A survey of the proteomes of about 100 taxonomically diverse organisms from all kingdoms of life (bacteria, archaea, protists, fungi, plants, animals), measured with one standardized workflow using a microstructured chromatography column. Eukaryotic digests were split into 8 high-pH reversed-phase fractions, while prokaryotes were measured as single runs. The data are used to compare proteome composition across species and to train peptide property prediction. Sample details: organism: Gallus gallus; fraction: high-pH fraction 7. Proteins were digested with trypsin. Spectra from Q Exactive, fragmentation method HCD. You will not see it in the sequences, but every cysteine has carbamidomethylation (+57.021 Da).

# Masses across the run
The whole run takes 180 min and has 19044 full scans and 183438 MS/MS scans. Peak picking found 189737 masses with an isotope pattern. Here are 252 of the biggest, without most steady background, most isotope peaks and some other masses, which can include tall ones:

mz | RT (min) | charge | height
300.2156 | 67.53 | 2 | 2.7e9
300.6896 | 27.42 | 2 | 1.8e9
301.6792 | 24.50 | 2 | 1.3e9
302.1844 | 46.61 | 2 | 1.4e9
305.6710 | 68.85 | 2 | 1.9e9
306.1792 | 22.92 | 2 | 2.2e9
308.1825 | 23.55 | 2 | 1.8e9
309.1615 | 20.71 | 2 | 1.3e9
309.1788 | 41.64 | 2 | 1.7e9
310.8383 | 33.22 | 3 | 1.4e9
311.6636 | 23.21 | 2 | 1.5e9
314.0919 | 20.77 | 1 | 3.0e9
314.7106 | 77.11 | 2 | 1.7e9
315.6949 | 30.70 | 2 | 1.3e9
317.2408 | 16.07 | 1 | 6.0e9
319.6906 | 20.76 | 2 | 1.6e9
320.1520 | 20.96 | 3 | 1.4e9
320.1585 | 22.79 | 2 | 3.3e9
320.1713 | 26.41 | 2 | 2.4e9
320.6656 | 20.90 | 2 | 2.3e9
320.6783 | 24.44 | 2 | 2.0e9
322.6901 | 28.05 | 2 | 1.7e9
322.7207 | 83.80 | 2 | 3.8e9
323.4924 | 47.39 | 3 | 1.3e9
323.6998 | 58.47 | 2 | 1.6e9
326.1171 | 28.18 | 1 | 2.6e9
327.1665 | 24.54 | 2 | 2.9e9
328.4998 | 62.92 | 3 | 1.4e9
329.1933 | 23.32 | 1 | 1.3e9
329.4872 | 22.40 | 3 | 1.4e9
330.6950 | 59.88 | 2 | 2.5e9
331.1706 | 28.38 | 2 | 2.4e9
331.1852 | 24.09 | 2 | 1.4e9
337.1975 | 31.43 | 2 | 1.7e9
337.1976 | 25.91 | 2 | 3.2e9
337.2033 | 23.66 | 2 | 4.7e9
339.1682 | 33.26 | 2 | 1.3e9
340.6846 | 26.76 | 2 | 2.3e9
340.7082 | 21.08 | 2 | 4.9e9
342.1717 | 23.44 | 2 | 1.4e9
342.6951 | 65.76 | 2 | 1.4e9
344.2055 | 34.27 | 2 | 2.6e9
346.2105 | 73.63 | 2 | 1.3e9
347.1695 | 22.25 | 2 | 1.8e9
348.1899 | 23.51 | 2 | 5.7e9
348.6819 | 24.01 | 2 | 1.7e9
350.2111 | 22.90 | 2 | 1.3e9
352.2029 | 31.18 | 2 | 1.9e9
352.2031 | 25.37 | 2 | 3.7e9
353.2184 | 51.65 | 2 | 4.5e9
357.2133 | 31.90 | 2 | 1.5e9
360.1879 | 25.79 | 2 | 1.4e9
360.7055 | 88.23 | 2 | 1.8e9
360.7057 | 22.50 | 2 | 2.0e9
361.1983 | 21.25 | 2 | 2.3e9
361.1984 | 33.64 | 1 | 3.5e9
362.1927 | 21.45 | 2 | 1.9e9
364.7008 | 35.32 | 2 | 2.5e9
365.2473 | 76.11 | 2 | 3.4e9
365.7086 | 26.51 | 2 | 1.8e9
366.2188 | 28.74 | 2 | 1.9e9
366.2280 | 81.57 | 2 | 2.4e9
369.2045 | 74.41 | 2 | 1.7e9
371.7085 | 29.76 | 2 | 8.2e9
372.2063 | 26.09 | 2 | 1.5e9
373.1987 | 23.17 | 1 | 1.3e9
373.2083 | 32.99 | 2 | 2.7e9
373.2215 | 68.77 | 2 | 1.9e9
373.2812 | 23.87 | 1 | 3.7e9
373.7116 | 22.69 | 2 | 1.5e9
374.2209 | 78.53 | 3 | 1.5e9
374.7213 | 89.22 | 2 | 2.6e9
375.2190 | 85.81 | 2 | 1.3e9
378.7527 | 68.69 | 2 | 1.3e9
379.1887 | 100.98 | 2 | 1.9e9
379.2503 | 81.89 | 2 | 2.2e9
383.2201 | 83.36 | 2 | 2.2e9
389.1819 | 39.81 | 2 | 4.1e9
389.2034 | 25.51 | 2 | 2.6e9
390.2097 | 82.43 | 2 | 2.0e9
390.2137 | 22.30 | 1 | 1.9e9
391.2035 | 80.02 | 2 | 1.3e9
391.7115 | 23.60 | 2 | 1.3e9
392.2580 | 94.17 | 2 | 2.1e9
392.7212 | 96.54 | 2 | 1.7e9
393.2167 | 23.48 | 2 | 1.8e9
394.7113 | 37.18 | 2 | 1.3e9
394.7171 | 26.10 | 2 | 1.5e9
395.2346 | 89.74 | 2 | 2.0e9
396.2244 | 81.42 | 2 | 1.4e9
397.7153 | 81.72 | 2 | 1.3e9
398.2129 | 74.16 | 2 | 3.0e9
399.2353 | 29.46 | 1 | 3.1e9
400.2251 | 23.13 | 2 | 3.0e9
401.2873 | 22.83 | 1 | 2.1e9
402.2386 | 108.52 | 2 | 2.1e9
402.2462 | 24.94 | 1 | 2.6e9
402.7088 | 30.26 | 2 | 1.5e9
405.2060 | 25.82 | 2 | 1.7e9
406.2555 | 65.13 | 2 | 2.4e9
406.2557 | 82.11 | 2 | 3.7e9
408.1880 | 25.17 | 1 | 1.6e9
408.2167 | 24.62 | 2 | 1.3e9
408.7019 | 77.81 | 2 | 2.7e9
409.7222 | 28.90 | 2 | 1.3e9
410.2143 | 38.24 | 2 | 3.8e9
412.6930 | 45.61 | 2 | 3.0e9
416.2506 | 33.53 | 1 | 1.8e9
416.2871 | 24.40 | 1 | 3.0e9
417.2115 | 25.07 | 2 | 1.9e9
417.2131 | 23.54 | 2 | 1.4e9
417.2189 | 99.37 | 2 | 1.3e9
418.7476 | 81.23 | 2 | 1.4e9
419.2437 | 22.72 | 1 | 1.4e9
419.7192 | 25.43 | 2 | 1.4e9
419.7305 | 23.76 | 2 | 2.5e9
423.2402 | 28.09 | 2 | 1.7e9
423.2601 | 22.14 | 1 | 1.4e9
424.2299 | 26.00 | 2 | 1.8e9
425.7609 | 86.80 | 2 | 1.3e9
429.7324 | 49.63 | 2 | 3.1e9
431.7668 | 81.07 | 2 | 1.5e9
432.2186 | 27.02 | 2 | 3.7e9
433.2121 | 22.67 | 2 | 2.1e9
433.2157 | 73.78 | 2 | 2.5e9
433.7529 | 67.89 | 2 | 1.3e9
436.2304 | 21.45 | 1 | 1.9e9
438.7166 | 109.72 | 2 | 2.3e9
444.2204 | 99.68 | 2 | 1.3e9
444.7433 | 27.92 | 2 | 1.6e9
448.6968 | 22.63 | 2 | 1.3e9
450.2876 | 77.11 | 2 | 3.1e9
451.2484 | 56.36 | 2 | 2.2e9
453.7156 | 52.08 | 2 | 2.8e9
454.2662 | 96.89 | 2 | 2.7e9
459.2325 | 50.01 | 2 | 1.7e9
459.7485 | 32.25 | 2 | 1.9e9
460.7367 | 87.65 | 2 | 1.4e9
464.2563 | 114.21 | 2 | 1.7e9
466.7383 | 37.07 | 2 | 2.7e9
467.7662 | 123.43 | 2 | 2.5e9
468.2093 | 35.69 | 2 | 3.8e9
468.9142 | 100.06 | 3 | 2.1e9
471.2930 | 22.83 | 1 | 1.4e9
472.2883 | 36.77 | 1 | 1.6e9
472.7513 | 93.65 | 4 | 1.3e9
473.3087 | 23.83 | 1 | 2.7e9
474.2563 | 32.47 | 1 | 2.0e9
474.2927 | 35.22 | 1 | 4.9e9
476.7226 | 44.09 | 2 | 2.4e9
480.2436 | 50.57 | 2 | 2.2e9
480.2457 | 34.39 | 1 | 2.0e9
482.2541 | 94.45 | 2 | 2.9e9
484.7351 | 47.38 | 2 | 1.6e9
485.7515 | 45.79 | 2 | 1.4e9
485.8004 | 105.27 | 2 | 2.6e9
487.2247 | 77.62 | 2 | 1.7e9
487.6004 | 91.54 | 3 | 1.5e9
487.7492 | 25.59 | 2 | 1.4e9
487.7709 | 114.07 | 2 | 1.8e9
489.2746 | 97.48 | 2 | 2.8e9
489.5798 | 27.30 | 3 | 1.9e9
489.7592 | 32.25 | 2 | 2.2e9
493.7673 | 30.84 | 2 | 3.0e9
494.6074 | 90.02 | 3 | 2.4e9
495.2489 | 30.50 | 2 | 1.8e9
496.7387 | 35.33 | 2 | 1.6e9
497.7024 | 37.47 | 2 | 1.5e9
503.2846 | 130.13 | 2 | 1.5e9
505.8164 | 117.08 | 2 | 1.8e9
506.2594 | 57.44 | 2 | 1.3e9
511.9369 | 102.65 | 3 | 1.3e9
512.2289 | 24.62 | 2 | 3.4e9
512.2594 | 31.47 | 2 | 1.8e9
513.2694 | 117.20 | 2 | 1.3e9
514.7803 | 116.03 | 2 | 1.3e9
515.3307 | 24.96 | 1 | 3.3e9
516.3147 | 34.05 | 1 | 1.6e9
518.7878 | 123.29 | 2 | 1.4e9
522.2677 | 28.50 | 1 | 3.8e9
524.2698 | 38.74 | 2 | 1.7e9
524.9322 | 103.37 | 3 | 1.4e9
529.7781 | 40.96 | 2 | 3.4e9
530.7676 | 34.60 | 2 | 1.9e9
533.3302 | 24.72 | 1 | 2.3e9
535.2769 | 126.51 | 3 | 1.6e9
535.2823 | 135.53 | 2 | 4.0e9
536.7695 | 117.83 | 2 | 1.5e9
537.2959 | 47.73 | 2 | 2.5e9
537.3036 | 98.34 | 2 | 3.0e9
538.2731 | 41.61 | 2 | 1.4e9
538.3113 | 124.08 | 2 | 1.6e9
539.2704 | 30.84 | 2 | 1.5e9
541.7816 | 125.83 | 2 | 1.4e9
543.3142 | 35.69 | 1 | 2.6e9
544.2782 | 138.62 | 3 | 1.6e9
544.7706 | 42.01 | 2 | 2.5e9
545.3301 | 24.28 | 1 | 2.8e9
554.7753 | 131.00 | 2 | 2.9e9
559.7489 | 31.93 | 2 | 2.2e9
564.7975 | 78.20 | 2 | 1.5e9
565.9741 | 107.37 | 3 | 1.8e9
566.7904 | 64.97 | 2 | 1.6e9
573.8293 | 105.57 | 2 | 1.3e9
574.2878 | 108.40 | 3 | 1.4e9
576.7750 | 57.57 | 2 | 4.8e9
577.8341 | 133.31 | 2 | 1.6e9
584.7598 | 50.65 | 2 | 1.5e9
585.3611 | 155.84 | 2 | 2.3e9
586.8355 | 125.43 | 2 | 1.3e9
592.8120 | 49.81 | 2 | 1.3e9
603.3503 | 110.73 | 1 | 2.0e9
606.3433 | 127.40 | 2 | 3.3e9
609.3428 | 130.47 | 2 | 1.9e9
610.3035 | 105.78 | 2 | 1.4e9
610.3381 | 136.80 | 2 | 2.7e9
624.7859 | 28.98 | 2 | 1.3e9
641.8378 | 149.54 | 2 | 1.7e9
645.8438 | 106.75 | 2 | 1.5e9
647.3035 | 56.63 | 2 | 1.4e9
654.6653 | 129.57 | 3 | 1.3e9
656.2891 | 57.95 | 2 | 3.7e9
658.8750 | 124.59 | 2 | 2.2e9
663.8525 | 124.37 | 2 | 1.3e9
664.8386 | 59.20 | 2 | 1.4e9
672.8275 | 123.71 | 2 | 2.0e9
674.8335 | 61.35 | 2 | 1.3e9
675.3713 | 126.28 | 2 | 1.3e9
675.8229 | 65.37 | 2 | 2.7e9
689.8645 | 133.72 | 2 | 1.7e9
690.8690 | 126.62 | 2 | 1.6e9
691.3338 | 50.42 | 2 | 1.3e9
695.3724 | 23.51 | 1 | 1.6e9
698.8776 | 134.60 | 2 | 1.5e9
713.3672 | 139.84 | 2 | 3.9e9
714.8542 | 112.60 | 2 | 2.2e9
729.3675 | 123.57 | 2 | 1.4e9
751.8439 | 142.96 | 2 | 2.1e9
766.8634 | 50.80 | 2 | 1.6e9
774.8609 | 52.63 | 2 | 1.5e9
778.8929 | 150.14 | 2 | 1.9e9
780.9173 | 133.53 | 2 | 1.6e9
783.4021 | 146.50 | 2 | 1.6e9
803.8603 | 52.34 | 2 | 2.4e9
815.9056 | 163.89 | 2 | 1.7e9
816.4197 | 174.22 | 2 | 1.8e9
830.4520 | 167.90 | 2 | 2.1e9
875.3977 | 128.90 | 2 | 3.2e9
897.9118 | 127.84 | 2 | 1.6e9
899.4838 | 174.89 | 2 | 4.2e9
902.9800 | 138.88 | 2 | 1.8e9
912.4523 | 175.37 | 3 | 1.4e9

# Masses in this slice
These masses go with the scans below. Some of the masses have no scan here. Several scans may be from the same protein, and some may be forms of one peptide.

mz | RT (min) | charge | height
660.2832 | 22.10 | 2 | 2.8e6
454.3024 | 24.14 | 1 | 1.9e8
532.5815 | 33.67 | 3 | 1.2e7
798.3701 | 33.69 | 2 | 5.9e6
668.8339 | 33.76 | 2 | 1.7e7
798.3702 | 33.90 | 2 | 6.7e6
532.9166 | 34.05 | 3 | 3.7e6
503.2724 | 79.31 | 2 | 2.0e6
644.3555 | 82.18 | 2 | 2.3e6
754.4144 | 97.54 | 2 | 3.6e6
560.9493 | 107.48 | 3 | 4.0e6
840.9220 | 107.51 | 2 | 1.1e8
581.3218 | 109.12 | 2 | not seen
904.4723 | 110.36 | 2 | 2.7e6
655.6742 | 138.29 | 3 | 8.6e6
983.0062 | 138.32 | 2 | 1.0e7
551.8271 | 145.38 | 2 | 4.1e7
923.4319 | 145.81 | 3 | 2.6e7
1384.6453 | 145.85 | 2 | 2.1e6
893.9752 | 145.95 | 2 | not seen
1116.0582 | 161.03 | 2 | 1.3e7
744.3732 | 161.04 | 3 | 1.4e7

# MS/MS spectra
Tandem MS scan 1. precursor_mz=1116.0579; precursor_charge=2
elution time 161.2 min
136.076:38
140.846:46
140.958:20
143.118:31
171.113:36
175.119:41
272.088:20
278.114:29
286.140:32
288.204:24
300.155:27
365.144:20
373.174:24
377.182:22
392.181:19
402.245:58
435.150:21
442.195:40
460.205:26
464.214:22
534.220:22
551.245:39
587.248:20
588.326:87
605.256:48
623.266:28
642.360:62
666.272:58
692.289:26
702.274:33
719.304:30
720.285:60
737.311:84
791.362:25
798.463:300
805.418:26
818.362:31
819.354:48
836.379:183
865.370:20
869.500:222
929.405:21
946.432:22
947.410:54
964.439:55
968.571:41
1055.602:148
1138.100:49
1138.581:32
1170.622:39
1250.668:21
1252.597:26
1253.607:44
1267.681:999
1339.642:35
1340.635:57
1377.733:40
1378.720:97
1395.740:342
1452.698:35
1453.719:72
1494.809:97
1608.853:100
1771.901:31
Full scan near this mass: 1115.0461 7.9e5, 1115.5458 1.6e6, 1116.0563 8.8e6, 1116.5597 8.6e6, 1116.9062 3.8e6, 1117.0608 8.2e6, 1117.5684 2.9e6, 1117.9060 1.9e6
Assignment: AVDSSYNVQPDSVAPIWNLR
Confidence: near certain
Protein: Sulfite oxidase (SUOX, P07850)
Ion assignments:
175.119 y1
288.204 y2
402.245 y3
588.326 y4
798.463 y6
869.500 y7
968.571 y8
1055.602 y9
1170.622 y10
1267.681 y11
1395.740 y12
1494.809 y13
1608.853 y14
1771.901 y15
171.113 b2
286.140 b3
373.174 b4
460.205 b5
623.266 b6
737.311 b7
836.379 b8
964.439 b9
1377.733 y12-H2O
1378.720 y12-NH3
442.195 b5-H2O
605.256 b6-H2O
719.304 b7-H2O
720.285 b7-NH3
818.362 b8-H2O
819.354 b8-NH3
946.432 b9-H2O
947.410 b9-NH3
143.118 a2
278.114 internal-YN
365.144 internal-SYN
377.182 internal-YNV
464.214 internal-SYNV
136.076 Y immonium

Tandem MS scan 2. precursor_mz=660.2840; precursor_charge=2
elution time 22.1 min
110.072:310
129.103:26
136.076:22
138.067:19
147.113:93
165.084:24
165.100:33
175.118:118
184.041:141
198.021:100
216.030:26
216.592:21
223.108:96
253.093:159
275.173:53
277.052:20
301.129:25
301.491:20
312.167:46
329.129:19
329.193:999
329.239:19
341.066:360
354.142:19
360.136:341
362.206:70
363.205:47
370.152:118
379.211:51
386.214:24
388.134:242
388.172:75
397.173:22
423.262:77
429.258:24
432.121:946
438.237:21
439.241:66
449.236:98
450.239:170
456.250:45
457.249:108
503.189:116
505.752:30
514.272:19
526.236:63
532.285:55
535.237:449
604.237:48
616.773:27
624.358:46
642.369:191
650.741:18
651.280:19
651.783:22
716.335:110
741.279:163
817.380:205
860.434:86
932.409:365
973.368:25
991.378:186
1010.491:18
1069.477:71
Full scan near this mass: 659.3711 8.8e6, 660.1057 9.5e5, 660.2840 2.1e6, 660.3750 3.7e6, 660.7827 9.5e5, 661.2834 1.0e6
Assignment: SYHDTGSQDPGR
Confidence: near certain
Protein: Transcription factor 20 (TCF20, A0A8V0Y6B2)
Ion assignments:
175.118 y1
329.193 y3
716.335 y7
817.380 y8
932.409 y9
1069.477 y10
535.237 y10^2
616.773 y11^2
503.189 b4
604.237 b5
991.378 b9
312.167 y3-NH3
526.236 y10-H2O^2
370.152 b3-H2O
973.368 b9-H2O
223.108 a2
651.280 prec-H2O^2
253.093 internal-HD
301.129 internal-YH
354.142 internal-HDT
110.072 H immonium
136.076 Y immonium
651.783 prec-H2O^2 iso1

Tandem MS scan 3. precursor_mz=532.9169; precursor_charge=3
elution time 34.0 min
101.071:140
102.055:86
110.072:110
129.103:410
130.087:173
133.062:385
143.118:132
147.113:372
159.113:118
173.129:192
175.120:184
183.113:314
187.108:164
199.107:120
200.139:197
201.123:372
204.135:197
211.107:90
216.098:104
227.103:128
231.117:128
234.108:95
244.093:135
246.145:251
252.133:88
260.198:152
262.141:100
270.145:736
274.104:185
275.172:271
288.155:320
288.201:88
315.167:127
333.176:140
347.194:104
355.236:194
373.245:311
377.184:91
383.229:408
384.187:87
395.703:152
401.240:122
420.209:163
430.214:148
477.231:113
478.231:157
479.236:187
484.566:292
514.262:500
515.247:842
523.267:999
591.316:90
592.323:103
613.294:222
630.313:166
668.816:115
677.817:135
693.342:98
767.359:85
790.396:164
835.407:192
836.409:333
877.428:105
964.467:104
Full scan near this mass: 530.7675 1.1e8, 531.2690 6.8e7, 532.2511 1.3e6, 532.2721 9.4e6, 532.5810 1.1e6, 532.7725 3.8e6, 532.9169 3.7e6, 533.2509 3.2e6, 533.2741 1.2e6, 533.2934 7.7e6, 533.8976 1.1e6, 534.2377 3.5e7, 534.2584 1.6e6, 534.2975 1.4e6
Assignment: SGPEGGSVSAHGPEAEK with an M+1 precursor
Confidence: very likely
Protein: Transcription factor 20 (TCF20, A0A8V0Y6B2)
Ion assignments:
147.113 y1
347.194 y3
630.313 y6
767.359 y7
384.187 y7^2
613.294 y13^2
677.817 y14^2
484.566 y15^3
129.103 y1-H2O
130.087 y1-NH3
668.816 y14-H2O^2
102.055 E immonium
110.072 H immonium

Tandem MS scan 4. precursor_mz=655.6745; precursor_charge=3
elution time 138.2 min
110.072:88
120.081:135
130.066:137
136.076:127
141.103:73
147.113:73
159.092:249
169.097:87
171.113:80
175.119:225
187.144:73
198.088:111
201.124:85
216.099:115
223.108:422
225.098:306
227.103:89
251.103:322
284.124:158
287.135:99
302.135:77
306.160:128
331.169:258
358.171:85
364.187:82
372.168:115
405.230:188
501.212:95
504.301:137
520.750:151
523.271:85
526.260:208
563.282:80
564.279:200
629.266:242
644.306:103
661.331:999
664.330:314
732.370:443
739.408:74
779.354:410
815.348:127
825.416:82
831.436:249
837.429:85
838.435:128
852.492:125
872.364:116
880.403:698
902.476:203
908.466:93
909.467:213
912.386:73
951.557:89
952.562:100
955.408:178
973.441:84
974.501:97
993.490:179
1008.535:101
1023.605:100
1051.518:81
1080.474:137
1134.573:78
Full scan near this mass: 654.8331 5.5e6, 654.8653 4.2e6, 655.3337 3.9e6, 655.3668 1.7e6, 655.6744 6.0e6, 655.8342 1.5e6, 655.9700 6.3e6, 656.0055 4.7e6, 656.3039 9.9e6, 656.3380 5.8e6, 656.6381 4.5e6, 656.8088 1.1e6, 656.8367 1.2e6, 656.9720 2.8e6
Assignment: SYLGLSQAATAAVAPPYER
Confidence: very likely
Protein: RNA-binding protein 14 (RBM14, A0A8V0X366)
Ion assignments:
175.119 y1
564.279 y4
661.331 y5
331.169 y5^2
732.370 y6
831.436 y7
902.476 y8
251.103 b2
364.187 b3
1134.573 b12
287.135 y2-NH3
644.306 y5-NH3
358.171 y6-NH3^2
974.501 b10-H2O
223.108 a2
136.076 Y immonium

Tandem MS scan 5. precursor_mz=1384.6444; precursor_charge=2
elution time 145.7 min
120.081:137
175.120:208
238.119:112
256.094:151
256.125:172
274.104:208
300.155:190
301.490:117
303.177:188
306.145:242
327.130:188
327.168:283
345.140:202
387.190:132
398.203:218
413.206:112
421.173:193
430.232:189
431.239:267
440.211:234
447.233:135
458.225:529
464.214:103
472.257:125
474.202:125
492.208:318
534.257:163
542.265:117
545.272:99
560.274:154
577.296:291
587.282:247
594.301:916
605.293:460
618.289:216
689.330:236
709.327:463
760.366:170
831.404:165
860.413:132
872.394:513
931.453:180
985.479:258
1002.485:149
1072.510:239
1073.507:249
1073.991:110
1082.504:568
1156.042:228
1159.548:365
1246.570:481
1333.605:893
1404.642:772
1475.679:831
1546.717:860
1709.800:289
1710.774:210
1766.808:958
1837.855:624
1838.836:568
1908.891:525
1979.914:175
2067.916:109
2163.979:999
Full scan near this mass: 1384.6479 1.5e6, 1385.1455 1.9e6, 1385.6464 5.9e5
Assignment: LADSAFPSAAAGYAAASSSSLYDYQQR
Confidence: near certain
Protein: RNA-binding protein 14 (RBM14, A0A8V0X366)
Ion assignments:
175.120 y1
303.177 y2
431.239 y3
594.301 y4
709.327 y5
872.394 y6
985.479 y7
1072.510 y8
1159.548 y9
1246.570 y10
1333.605 y11
1404.642 y12
1475.679 y13
1546.717 y14
1709.800 y15
1766.808 y16
1837.855 y17
1908.891 y18
1979.914 y19
2163.979 y21
1082.504 y21^2
1156.042 y22^2
300.155 b3
387.190 b4
458.225 b5
605.293 b6
860.413 b9
931.453 b10
1002.485 b11
1073.507 y21-H2O^2
1073.991 y21-NH3^2
440.211 b5-H2O
587.282 b6-H2O
430.232 a5
577.296 a6
256.094 internal-ADS-H2O
274.104 internal-ADS
306.145 internal-SAF
327.168 internal-PSAA
345.140 internal-ADSA
398.203 internal-PSAAA
421.173 internal-DSAF
120.081 F immonium

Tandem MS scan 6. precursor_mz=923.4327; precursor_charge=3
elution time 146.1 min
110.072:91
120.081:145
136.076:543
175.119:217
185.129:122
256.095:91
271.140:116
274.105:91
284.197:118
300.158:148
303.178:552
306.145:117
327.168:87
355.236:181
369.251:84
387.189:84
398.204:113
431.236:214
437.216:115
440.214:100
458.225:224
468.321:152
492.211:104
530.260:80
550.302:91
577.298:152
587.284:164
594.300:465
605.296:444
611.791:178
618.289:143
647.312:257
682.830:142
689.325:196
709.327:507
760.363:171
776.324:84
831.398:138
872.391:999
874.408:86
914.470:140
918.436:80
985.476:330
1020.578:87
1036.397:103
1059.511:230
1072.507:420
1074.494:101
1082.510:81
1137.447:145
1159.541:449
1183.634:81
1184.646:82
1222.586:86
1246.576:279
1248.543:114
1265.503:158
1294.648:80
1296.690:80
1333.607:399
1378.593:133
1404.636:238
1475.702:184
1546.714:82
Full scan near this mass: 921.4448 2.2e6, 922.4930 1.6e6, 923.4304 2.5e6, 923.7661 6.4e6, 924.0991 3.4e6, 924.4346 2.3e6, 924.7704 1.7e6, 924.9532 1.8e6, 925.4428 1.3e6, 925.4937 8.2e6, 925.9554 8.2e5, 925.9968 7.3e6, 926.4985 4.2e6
Same neutral mass as scan 5, in a different charge state and at about the same time. Shared peaks include scan 5's y7, y8, y9, y10, y11, y12, y14 and y21^2.
Assignment: LADSAFPSAAAGYAAASSSSLYDYQQR
Confidence: near certain
Protein: RNA-binding protein 14 (RBM14, A0A8V0X366)
Ion assignments:
175.119 y1
303.178 y2
431.236 y3
594.300 y4
709.327 y5
872.391 y6
985.476 y7
1072.507 y8
1159.541 y9
1246.576 y10
1333.607 y11
1404.636 y12
1546.714 y14
1082.510 y21^2
185.129 b2
300.158 b3
387.189 b4
458.225 b5
605.296 b6
1059.511 b12
1222.586 b13
440.214 b5-H2O
587.284 b6-H2O
577.298 a6
256.095 internal-ADS-H2O
271.140 internal-AAAG
274.105 internal-ADS
306.145 internal-SAF
327.168 internal-PSAA
398.204 internal-PSAAA
120.081 F immonium
136.076 Y immonium

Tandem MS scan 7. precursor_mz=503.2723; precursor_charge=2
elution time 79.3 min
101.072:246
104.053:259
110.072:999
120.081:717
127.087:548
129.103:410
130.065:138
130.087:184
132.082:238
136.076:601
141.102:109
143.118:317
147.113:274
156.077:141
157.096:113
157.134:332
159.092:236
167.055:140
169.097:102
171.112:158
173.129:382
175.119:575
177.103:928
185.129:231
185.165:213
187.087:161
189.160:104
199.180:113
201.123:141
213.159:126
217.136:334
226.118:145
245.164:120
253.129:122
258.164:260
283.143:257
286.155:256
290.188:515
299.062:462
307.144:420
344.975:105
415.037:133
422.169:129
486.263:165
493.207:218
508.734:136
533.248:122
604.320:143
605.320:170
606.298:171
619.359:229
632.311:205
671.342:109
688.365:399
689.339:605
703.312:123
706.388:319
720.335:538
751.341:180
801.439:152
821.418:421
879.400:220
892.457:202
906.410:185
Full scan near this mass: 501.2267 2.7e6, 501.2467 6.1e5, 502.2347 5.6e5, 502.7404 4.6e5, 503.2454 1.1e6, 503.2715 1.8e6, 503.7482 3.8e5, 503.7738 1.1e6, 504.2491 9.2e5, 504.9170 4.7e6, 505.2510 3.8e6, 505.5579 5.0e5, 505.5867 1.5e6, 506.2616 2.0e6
Assignment: LADSPFSIR
Confidence: toss-up
Could also be: LADSPLAYR - toss-up
The fragments do not clearly separate these candidates.
Ion assignments (first sequence):
175.119 y1
619.359 y5
706.388 y6
821.418 y7
892.457 y8
185.129 b2
157.134 a2
120.081 F immonium

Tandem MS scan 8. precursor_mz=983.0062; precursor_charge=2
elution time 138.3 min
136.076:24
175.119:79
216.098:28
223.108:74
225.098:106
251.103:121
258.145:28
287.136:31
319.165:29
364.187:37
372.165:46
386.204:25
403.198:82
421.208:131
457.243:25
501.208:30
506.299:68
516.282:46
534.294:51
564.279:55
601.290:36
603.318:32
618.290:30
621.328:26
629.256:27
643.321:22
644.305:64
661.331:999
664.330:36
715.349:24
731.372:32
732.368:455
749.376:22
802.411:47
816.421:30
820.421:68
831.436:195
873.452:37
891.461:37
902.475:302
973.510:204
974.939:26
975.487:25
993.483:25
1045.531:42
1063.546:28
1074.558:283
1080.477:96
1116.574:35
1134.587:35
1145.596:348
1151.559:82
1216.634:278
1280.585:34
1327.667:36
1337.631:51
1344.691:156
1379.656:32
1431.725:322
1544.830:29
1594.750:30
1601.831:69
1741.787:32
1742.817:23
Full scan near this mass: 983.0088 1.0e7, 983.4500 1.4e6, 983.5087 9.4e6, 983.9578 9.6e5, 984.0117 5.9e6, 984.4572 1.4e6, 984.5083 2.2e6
Same neutral mass as scan 4, in a different charge state and at about the same time. The peaks in common include that scan's b3, b12, y1, y4, y5, y6, y7 and y8.
Assignment: SYLGLSQAATAAVAPPYER
Confidence: near certain
Protein: RNA-binding protein 14 (RBM14, A0A8V0X366)
Ion assignments:
175.119 y1
564.279 y4
661.331 y5
732.368 y6
831.436 y7
902.475 y8
973.510 y9
1074.558 y10
1145.596 y11
1216.634 y12
1344.691 y13
1431.725 y14
1601.831 y16
251.103 b2
364.187 b3
421.208 b4
534.294 b5
621.328 b6
820.421 b8
891.461 b9
1063.546 b11
1134.587 b12
287.136 y2-NH3
643.321 y5-H2O
644.305 y5-NH3
1327.667 y13-NH3
664.330 y13-NH3^2
403.198 b4-H2O
516.282 b5-H2O
603.318 b6-H2O
731.372 b7-H2O
802.411 b8-H2O
873.452 b9-H2O
975.487 b10-NH3
1045.531 b11-H2O
1116.574 b12-H2O
223.108 a2
506.299 a5
216.098 internal-SQ
258.145 internal-GLS
386.204 internal-GLSQ
136.076 Y immonium

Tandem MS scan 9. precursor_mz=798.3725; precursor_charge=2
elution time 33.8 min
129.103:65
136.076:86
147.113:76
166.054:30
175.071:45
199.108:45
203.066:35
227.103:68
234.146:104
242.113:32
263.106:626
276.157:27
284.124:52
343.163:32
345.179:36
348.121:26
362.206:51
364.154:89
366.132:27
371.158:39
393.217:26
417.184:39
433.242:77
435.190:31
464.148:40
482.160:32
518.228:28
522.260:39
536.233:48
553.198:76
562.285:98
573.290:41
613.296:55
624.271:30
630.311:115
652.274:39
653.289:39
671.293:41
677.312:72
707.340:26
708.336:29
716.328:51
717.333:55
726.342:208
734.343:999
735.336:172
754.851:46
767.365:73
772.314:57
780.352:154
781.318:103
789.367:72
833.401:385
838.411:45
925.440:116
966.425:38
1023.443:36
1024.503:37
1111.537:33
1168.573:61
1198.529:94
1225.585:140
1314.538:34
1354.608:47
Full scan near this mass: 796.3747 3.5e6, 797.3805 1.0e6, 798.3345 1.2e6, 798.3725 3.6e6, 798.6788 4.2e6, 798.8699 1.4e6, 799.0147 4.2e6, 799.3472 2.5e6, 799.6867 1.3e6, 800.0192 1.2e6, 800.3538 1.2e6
Assignment: SGPEGGSVSAHGPEAEK
Confidence: very likely
Protein: Transcription factor 20 (TCF20, A0A8V0Y6B2)
Ion assignments:
147.113 y1
276.157 y2
573.290 y5
630.311 y6
767.365 y7
838.411 y8
925.440 y9
1024.503 y10
1111.537 y11
1168.573 y12
1225.585 y13
613.296 y13^2
1354.608 y14
726.342 y15^2
754.851 y16^2
242.113 b3
371.158 b4
671.293 b8
966.425 b11
1023.443 b12
129.103 y1-H2O
717.333 y15-H2O^2
653.289 b8-H2O
343.163 a4
789.367 prec-H2O^2
284.124 internal-GPE
345.179 internal-SVSA

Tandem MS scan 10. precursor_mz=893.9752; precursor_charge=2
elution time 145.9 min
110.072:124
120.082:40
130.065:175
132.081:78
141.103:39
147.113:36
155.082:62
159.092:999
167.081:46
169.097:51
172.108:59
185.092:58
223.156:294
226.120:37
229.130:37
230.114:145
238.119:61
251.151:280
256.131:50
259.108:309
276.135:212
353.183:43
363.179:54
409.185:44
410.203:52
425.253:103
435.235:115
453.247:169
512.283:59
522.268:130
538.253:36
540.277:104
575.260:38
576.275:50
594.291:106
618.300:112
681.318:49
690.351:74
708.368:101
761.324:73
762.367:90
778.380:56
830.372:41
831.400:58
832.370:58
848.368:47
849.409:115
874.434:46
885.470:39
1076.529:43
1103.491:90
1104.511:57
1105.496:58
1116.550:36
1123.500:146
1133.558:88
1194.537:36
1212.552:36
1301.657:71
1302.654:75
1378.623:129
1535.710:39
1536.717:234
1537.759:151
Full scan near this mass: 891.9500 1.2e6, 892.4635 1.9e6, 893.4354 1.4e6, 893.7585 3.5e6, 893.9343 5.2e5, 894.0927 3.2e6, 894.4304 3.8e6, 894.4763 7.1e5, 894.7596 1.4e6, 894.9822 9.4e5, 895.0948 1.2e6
Assignment: no confident match

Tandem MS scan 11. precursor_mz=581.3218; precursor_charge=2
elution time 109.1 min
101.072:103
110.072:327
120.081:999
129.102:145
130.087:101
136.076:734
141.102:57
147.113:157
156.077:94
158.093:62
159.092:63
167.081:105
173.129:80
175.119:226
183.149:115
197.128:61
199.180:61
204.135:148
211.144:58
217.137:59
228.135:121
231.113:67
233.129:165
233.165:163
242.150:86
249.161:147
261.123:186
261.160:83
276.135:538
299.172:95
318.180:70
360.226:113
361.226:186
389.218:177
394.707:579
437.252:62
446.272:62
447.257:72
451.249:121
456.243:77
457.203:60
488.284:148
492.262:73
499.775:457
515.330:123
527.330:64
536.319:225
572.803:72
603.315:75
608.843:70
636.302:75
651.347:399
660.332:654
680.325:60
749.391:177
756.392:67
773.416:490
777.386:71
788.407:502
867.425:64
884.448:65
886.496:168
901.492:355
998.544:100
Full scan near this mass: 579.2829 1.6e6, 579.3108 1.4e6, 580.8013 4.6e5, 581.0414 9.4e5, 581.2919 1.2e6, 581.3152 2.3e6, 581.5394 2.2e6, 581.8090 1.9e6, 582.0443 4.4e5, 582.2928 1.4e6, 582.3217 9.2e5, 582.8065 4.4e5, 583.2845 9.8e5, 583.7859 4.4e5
Assignment: AGFLIGDGAGVGK
Confidence: very likely
Protein: Protein strawberry notch homolog 1 (SBNO1, Q5F371) (or a close relative)
Ion assignments:
147.113 y1
204.135 y2
360.226 y4
488.284 y6
603.315 y7
660.332 y8
773.416 y9
886.496 y10
276.135 b3
389.218 b4
129.102 y1-H2O
130.087 y1-NH3
756.392 y9-NH3
101.072 a2
361.226 a4
572.803 prec-NH3^2
228.135 internal-AGV
318.180 internal-GFL
120.081 F immonium

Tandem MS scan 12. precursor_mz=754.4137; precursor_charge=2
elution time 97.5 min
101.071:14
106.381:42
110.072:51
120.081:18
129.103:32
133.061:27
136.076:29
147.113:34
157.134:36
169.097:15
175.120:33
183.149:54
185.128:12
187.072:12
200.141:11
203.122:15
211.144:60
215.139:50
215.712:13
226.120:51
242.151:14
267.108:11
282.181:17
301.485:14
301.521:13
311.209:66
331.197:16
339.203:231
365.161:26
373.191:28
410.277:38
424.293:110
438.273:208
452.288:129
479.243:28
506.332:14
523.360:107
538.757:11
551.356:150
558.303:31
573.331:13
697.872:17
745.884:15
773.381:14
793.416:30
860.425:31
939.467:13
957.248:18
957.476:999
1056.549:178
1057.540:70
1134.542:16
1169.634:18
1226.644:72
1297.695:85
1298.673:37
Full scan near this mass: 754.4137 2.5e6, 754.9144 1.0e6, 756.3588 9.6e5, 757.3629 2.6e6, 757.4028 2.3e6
Assignment: LPAGLVPSTNPSAQR
Confidence: near certain
Protein: Cytoskeleton associated protein 2 like (CKAP2L, A0A8V0Z799)
Ion assignments:
175.120 y1
558.303 y5
773.381 y7
860.425 y8
957.476 y9
479.243 y9^2
1056.549 y10
1169.634 y11
1226.644 y12
1297.695 y13
697.872 y14^2
211.144 b2
282.181 b3
339.203 b4
452.288 b5
551.356 b6
939.467 y9-H2O
183.149 a2
311.209 a4
424.293 a5
523.360 a6
169.097 internal-PA
226.120 internal-PAG
242.151 internal-AGL
438.273 internal-PAGLV
101.071 Q immonium

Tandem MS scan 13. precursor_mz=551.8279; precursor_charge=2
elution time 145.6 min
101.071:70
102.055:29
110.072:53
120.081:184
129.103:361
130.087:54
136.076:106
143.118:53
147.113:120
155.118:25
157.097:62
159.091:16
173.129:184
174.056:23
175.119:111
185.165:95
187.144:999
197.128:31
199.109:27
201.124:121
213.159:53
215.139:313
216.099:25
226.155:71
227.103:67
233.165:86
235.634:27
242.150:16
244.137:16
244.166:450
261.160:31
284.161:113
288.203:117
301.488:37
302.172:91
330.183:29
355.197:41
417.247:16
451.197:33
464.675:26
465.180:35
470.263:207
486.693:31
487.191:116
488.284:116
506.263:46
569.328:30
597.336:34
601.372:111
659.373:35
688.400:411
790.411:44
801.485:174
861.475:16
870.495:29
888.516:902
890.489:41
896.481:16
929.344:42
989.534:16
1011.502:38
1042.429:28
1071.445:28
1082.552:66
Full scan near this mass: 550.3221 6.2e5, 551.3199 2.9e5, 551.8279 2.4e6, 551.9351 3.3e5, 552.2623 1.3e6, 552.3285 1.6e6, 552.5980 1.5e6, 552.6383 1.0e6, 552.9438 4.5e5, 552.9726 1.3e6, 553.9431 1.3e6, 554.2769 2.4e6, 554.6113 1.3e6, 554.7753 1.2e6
Assignment: TLSLSLAELR
Confidence: near certain
Protein: Sulfite oxidase (SUOX, P07850)
Ion assignments:
175.119 y1
288.203 y2
417.247 y3
488.284 y4
601.372 y5
688.400 y6
801.485 y7
888.516 y8
215.139 b2
302.172 b3
197.128 b2-H2O
284.161 b3-H2O
187.144 a2
173.129 internal-LS-CO
201.124 internal-LS
102.055 E immonium

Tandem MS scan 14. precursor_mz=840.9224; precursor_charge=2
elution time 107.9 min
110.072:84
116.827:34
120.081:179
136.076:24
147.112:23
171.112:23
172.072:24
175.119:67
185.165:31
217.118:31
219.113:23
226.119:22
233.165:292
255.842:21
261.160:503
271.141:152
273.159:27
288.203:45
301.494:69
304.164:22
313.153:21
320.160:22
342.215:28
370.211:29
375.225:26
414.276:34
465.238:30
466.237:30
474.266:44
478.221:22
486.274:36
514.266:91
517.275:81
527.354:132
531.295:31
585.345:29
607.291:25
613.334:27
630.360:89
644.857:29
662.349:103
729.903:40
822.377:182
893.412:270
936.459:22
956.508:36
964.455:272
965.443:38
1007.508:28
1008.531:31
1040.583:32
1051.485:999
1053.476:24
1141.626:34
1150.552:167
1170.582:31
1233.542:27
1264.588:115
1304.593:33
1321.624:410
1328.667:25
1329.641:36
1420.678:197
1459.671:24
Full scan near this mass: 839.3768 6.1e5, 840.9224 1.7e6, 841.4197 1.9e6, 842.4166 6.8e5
Assignment: IFVGNVSAACTSGELR
Confidence: near certain
Protein: RNA-binding protein 14 (RBM14, A0A8V0X366)
Ion assignments:
175.119 y1
288.203 y2
474.266 y4
662.349 y6
822.377 y7
893.412 y8
964.455 y9
1051.485 y10
1150.552 y11
1321.624 y13
1420.678 y14
261.160 b2
531.295 b5
630.360 b6
1264.588 b13
1304.593 y13-NH3
342.215 b3-H2O
514.266 b5-NH3
613.334 b6-NH3
233.165 a2
172.072 internal-GN
271.141 internal-VGN
304.164 internal-FVG
370.211 internal-VGNV
120.081 F immonium

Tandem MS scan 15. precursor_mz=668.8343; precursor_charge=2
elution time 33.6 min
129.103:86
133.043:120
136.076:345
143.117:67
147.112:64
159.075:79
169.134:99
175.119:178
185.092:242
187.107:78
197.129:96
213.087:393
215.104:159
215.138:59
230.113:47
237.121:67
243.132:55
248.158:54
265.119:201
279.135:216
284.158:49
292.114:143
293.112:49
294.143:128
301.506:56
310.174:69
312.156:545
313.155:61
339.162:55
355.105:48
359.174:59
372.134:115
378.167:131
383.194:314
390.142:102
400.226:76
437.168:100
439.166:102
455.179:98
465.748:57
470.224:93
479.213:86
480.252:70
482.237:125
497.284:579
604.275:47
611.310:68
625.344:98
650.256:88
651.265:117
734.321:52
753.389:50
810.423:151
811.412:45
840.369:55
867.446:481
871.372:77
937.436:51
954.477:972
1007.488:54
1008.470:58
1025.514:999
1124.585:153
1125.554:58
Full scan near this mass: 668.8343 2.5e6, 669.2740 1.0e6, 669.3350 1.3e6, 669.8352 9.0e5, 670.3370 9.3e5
Assignment: DPVASGGQQPPQR
Confidence: near certain
Protein: Transcription factor 20 (TCF20, A0A8V0Y6B2)
Ion assignments:
175.119 y1
497.284 y4
625.344 y5
810.423 y7
867.446 y8
954.477 y9
1025.514 y10
1124.585 y11
213.087 b2
312.156 b3
383.194 b4
470.224 b5
937.436 b10
294.143 b3-H2O
185.092 a2
284.158 a3
159.075 internal-AS
169.134 internal-PV-CO
197.129 internal-PV

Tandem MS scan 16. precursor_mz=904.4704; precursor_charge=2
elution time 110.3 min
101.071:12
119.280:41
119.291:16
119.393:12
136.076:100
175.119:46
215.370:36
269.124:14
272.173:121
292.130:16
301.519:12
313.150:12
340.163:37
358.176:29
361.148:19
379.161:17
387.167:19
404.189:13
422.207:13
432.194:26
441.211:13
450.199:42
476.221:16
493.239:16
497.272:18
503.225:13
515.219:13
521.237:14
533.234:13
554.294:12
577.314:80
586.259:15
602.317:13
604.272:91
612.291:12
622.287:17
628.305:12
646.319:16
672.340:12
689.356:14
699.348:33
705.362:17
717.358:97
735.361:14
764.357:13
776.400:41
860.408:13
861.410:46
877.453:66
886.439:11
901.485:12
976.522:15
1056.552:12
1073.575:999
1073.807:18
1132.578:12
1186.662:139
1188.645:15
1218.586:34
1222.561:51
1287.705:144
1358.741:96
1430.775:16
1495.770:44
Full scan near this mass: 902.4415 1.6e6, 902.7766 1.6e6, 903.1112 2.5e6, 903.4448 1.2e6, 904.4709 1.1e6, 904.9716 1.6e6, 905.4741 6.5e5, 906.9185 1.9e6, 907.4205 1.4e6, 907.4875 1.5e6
Assignment: AGYSAATLPVTAQPAAYR
Confidence: near certain
Protein: RNA-binding protein 14 (RBM14, A0A8V0X366)
Ion assignments:
175.119 y1
577.314 y5
705.362 y6
776.400 y7
877.453 y8
976.522 y9
1073.575 y10
1186.662 y11
1287.705 y12
1358.741 y13
292.130 b3
379.161 b4
450.199 b5
521.237 b6
622.287 b7
735.361 b8
1056.552 y10-NH3
361.148 b4-H2O
432.194 b5-H2O
503.225 b6-H2O
604.272 b7-H2O
717.358 b8-H2O
101.071 a2
422.207 a5
493.239 a6
497.272 internal-PVTAQ
136.076 Y immonium

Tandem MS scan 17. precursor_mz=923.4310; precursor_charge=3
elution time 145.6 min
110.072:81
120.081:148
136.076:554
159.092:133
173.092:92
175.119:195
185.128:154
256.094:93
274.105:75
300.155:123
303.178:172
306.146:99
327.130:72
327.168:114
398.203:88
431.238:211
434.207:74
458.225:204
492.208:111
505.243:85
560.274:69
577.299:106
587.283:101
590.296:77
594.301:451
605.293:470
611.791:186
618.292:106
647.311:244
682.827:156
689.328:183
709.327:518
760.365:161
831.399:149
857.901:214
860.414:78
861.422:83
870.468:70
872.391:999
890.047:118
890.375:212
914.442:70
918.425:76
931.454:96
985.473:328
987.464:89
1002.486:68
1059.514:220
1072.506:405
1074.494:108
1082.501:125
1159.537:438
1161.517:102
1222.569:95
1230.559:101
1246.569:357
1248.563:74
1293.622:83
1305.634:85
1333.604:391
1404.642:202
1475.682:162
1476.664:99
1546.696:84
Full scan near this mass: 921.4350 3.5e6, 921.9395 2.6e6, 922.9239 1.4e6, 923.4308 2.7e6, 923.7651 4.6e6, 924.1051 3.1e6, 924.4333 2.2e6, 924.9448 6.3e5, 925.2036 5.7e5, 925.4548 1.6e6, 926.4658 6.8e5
Same neutral mass as scan 5, at another charge and at about the same time. Shared peaks include that scan's y7, y8, y9, y10, y11, y12, y13 and y21^2.
Assignment: LADSAFPSAAAGYAAASSSSLYDYQQR
Confidence: near certain
Protein: RNA-binding protein 14 (RBM14, A0A8V0X366)
Ion assignments:
175.119 y1
303.178 y2
431.238 y3
594.301 y4
709.327 y5
872.391 y6
985.473 y7
1072.506 y8
1159.537 y9
1246.569 y10
1333.604 y11
1404.642 y12
1475.682 y13
1082.501 y21^2
185.128 b2
300.155 b3
458.225 b5
605.293 b6
860.414 b9
931.454 b10
1002.486 b11
1059.514 b12
1222.569 b13
1293.622 b14
587.283 b6-H2O
577.299 a6
256.094 internal-ADS-H2O
274.105 internal-ADS
306.146 internal-SAF
327.168 internal-PSAA
398.203 internal-PSAAA
120.081 F immonium
136.076 Y immonium
861.422 b9 iso1

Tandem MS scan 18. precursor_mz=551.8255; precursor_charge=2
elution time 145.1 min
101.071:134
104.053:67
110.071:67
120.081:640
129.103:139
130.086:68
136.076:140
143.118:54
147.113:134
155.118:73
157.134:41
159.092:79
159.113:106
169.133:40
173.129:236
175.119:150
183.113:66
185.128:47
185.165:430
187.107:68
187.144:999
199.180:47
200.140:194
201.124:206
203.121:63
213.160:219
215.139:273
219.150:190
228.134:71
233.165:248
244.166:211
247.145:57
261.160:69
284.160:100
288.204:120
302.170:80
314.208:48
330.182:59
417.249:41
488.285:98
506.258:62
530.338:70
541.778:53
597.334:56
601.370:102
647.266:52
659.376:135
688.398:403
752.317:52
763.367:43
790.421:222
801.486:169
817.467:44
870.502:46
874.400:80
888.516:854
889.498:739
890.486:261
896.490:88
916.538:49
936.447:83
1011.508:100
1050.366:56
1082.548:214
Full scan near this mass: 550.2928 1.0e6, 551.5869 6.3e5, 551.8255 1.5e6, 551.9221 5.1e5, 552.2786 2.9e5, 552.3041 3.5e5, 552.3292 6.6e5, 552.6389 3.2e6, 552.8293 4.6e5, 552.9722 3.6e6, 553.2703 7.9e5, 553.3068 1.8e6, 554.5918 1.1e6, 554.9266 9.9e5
Same precursor as scan 13. Shared peaks include that scan's y1, y2, y3, y4, y5, y6, y7 and y8.
Assignment: TLSLSLAELR
Confidence: near certain
Protein: Sulfite oxidase (SUOX, P07850)
Ion assignments:
175.119 y1
288.204 y2
417.249 y3
488.285 y4
601.370 y5
688.398 y6
801.486 y7
888.516 y8
215.139 b2
302.170 b3
870.502 y8-H2O
284.160 b3-H2O
187.144 a2
314.208 internal-LSL
Likely interfering peptide: IFSIIADGEIHEAIK, charge 3, m/z 552.64; its peaks: y1 147.113, b2 261.160, y5 597.334, y8 896.490, y9 1011.508, y10 1082.548

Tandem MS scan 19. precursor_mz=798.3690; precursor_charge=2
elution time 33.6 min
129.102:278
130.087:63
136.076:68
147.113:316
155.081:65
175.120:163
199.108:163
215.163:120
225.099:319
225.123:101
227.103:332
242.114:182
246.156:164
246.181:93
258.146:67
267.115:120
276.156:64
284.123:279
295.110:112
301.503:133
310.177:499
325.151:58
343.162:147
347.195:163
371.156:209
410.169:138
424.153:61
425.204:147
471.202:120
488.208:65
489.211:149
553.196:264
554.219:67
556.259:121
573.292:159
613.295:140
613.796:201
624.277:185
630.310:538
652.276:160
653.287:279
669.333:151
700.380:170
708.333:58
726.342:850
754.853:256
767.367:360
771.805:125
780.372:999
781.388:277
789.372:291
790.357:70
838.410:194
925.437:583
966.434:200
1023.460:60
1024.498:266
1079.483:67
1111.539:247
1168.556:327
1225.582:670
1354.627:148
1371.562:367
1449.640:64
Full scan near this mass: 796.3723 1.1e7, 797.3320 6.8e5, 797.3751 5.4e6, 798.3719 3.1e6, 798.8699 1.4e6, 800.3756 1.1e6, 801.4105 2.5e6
The same precursor as scan 9 and at about the same time. Shared peaks include scan 9's y10, y11, y12, y13, y13^2, y14, y15^2 and y16^2.
Assignment: SGPEGGSVSAHGPEAEK
Confidence: near certain
Protein: Transcription factor 20 (TCF20, A0A8V0Y6B2)
Ion assignments:
147.113 y1
276.156 y2
347.195 y3
573.292 y5
630.310 y6
767.367 y7
838.410 y8
925.437 y9
1024.498 y10
1111.539 y11
1168.556 y12
1225.582 y13
613.295 y13^2
1354.627 y14
726.342 y15^2
754.853 y16^2
242.114 b3
371.156 b4
966.434 b11
1023.460 b12
1449.640 b16
129.102 y1-H2O
130.087 y1-NH3
258.146 y2-H2O
556.259 y5-NH3
410.169 b5-H2O
554.219 b7-H2O
653.287 b8-H2O
343.162 a4
789.372 prec-H2O^2
155.081 internal-GP
199.108 internal-PE-CO
227.103 internal-PE
284.123 internal-GPE
613.796 y13^2 iso1

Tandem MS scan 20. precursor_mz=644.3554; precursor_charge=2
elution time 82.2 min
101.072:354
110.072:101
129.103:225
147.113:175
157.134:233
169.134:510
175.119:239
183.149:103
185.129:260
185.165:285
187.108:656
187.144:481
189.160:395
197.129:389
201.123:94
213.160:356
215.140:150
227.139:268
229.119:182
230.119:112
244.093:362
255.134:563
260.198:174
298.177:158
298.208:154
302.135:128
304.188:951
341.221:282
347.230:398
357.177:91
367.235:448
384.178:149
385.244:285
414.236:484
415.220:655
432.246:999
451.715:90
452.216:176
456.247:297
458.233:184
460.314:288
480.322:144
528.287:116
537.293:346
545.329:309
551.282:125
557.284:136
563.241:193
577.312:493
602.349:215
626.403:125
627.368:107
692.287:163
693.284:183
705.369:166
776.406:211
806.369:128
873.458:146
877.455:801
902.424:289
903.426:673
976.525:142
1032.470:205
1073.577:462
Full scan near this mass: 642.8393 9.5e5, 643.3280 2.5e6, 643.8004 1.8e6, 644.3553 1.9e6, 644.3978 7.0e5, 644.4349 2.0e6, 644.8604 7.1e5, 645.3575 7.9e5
Compared with scan 16, the neutral mass is about 520.23 Da lighter. The peaks in common include scan 16's y1, y5, y6, y7, y8, y9 and y10.
Assignment: TLPVTAQPAAYR
Confidence: near certain
Protein: RNA-binding protein 14 (RBM14, A0A8V0X366)
Ion assignments:
175.119 y1
577.312 y5
705.369 y6
776.406 y7
877.455 y8
976.525 y9
1073.577 y10
537.293 y10^2
215.140 b2
528.287 y10-H2O^2
197.129 b2-H2O
187.144 a2
298.177 internal-PVT
101.072 Q immonium

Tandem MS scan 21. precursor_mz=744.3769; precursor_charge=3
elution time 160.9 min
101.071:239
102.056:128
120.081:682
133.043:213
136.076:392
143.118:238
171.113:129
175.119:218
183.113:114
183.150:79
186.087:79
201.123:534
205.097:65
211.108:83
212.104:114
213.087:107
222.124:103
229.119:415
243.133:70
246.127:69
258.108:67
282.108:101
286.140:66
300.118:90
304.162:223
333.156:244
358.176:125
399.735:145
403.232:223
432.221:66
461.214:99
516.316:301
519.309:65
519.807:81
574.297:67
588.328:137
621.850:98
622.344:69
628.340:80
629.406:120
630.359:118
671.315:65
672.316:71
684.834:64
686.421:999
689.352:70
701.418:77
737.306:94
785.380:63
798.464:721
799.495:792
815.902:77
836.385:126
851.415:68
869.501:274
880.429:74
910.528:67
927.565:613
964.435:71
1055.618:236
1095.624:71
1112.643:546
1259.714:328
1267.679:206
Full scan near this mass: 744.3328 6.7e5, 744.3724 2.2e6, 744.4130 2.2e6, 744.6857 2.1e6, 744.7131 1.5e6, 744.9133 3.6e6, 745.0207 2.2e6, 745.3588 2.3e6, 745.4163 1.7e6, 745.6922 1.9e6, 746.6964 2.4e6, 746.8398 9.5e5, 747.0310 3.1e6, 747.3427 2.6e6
Same neutral mass as scan 1, in a different charge state and at about the same time. The peaks in common include scan 1's b7, b8, b9, y1, y4, y6, y7 and y11.
Assignment: AVDSSYNVQPDSVAPIWNLR
Confidence: near certain
Protein: Sulfite oxidase (SUOX, P07850)
Ion assignments:
175.119 y1
588.328 y4
701.418 y5
798.464 y6
399.735 y6^2
869.501 y7
1267.679 y11
171.113 b2
286.140 b3
737.306 b7
836.385 b8
964.435 b9
143.118 a2
282.108 internal-PDS-H2O
300.118 internal-PDS
101.071 Q immonium
136.076 Y immonium

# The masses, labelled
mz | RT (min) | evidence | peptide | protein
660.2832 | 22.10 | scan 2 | SYHDTGSQDPGR | TCF20
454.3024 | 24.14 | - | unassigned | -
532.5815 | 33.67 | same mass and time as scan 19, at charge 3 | SGPEGGSVSAHGPEAEK | TCF20
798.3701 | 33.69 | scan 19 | SGPEGGSVSAHGPEAEK | TCF20
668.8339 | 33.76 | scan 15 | DPVASGGQQPPQR | TCF20
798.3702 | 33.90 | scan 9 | SGPEGGSVSAHGPEAEK | TCF20
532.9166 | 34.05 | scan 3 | SGPEGGSVSAHGPEAEK with an M+1 precursor | TCF20
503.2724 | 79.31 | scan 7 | LADSPFSIR (only a guess) | -
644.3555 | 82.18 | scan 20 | TLPVTAQPAAYR | RBM14
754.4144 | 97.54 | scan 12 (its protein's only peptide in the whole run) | LPAGLVPSTNPSAQR | CKAP2L (rests on one peptide)
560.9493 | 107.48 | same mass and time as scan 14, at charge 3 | IFVGNVSAACTSGELR | RBM14
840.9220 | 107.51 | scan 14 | IFVGNVSAACTSGELR | RBM14
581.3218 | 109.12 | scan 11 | AGFLIGDGAGVGK | SBNO1 (or a close relative)
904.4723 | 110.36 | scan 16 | AGYSAATLPVTAQPAAYR | RBM14
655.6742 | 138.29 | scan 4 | SYLGLSQAATAAVAPPYER | RBM14
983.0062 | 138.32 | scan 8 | SYLGLSQAATAAVAPPYER | RBM14
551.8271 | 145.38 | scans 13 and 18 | TLSLSLAELR | SUOX
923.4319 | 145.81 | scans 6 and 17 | LADSAFPSAAAGYAAASSSSLYDYQQR | RBM14
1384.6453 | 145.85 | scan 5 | LADSAFPSAAAGYAAASSSSLYDYQQR | RBM14
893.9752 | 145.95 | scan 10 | unassigned | -
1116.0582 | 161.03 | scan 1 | AVDSSYNVQPDSVAPIWNLR | SUOX
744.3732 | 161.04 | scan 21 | AVDSSYNVQPDSVAPIWNLR | SUOX

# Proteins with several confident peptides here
- Scans 1, 13, 18 and 21: 2 peptides of Sulfite oxidase (SUOX, P07850). These scans cover residues 162-171 and 431-450 of its 459 residues.
- Scans 2, 3, 9, 15 and 19: 3 peptides of Transcription factor 20 (TCF20, A0A8V0Y6B2). These scans cover residues 120-132, 1160-1171 and 1401-1417 of its 1951 residues.
- Scans 4, 5, 6, 8, 14, 16, 17 and 20: 5 peptides of RNA-binding protein 14 (RBM14, A0A8V0X366). These scans cover residues 111-126, 221-247, 283-300 and 638-656 of its 748 residues.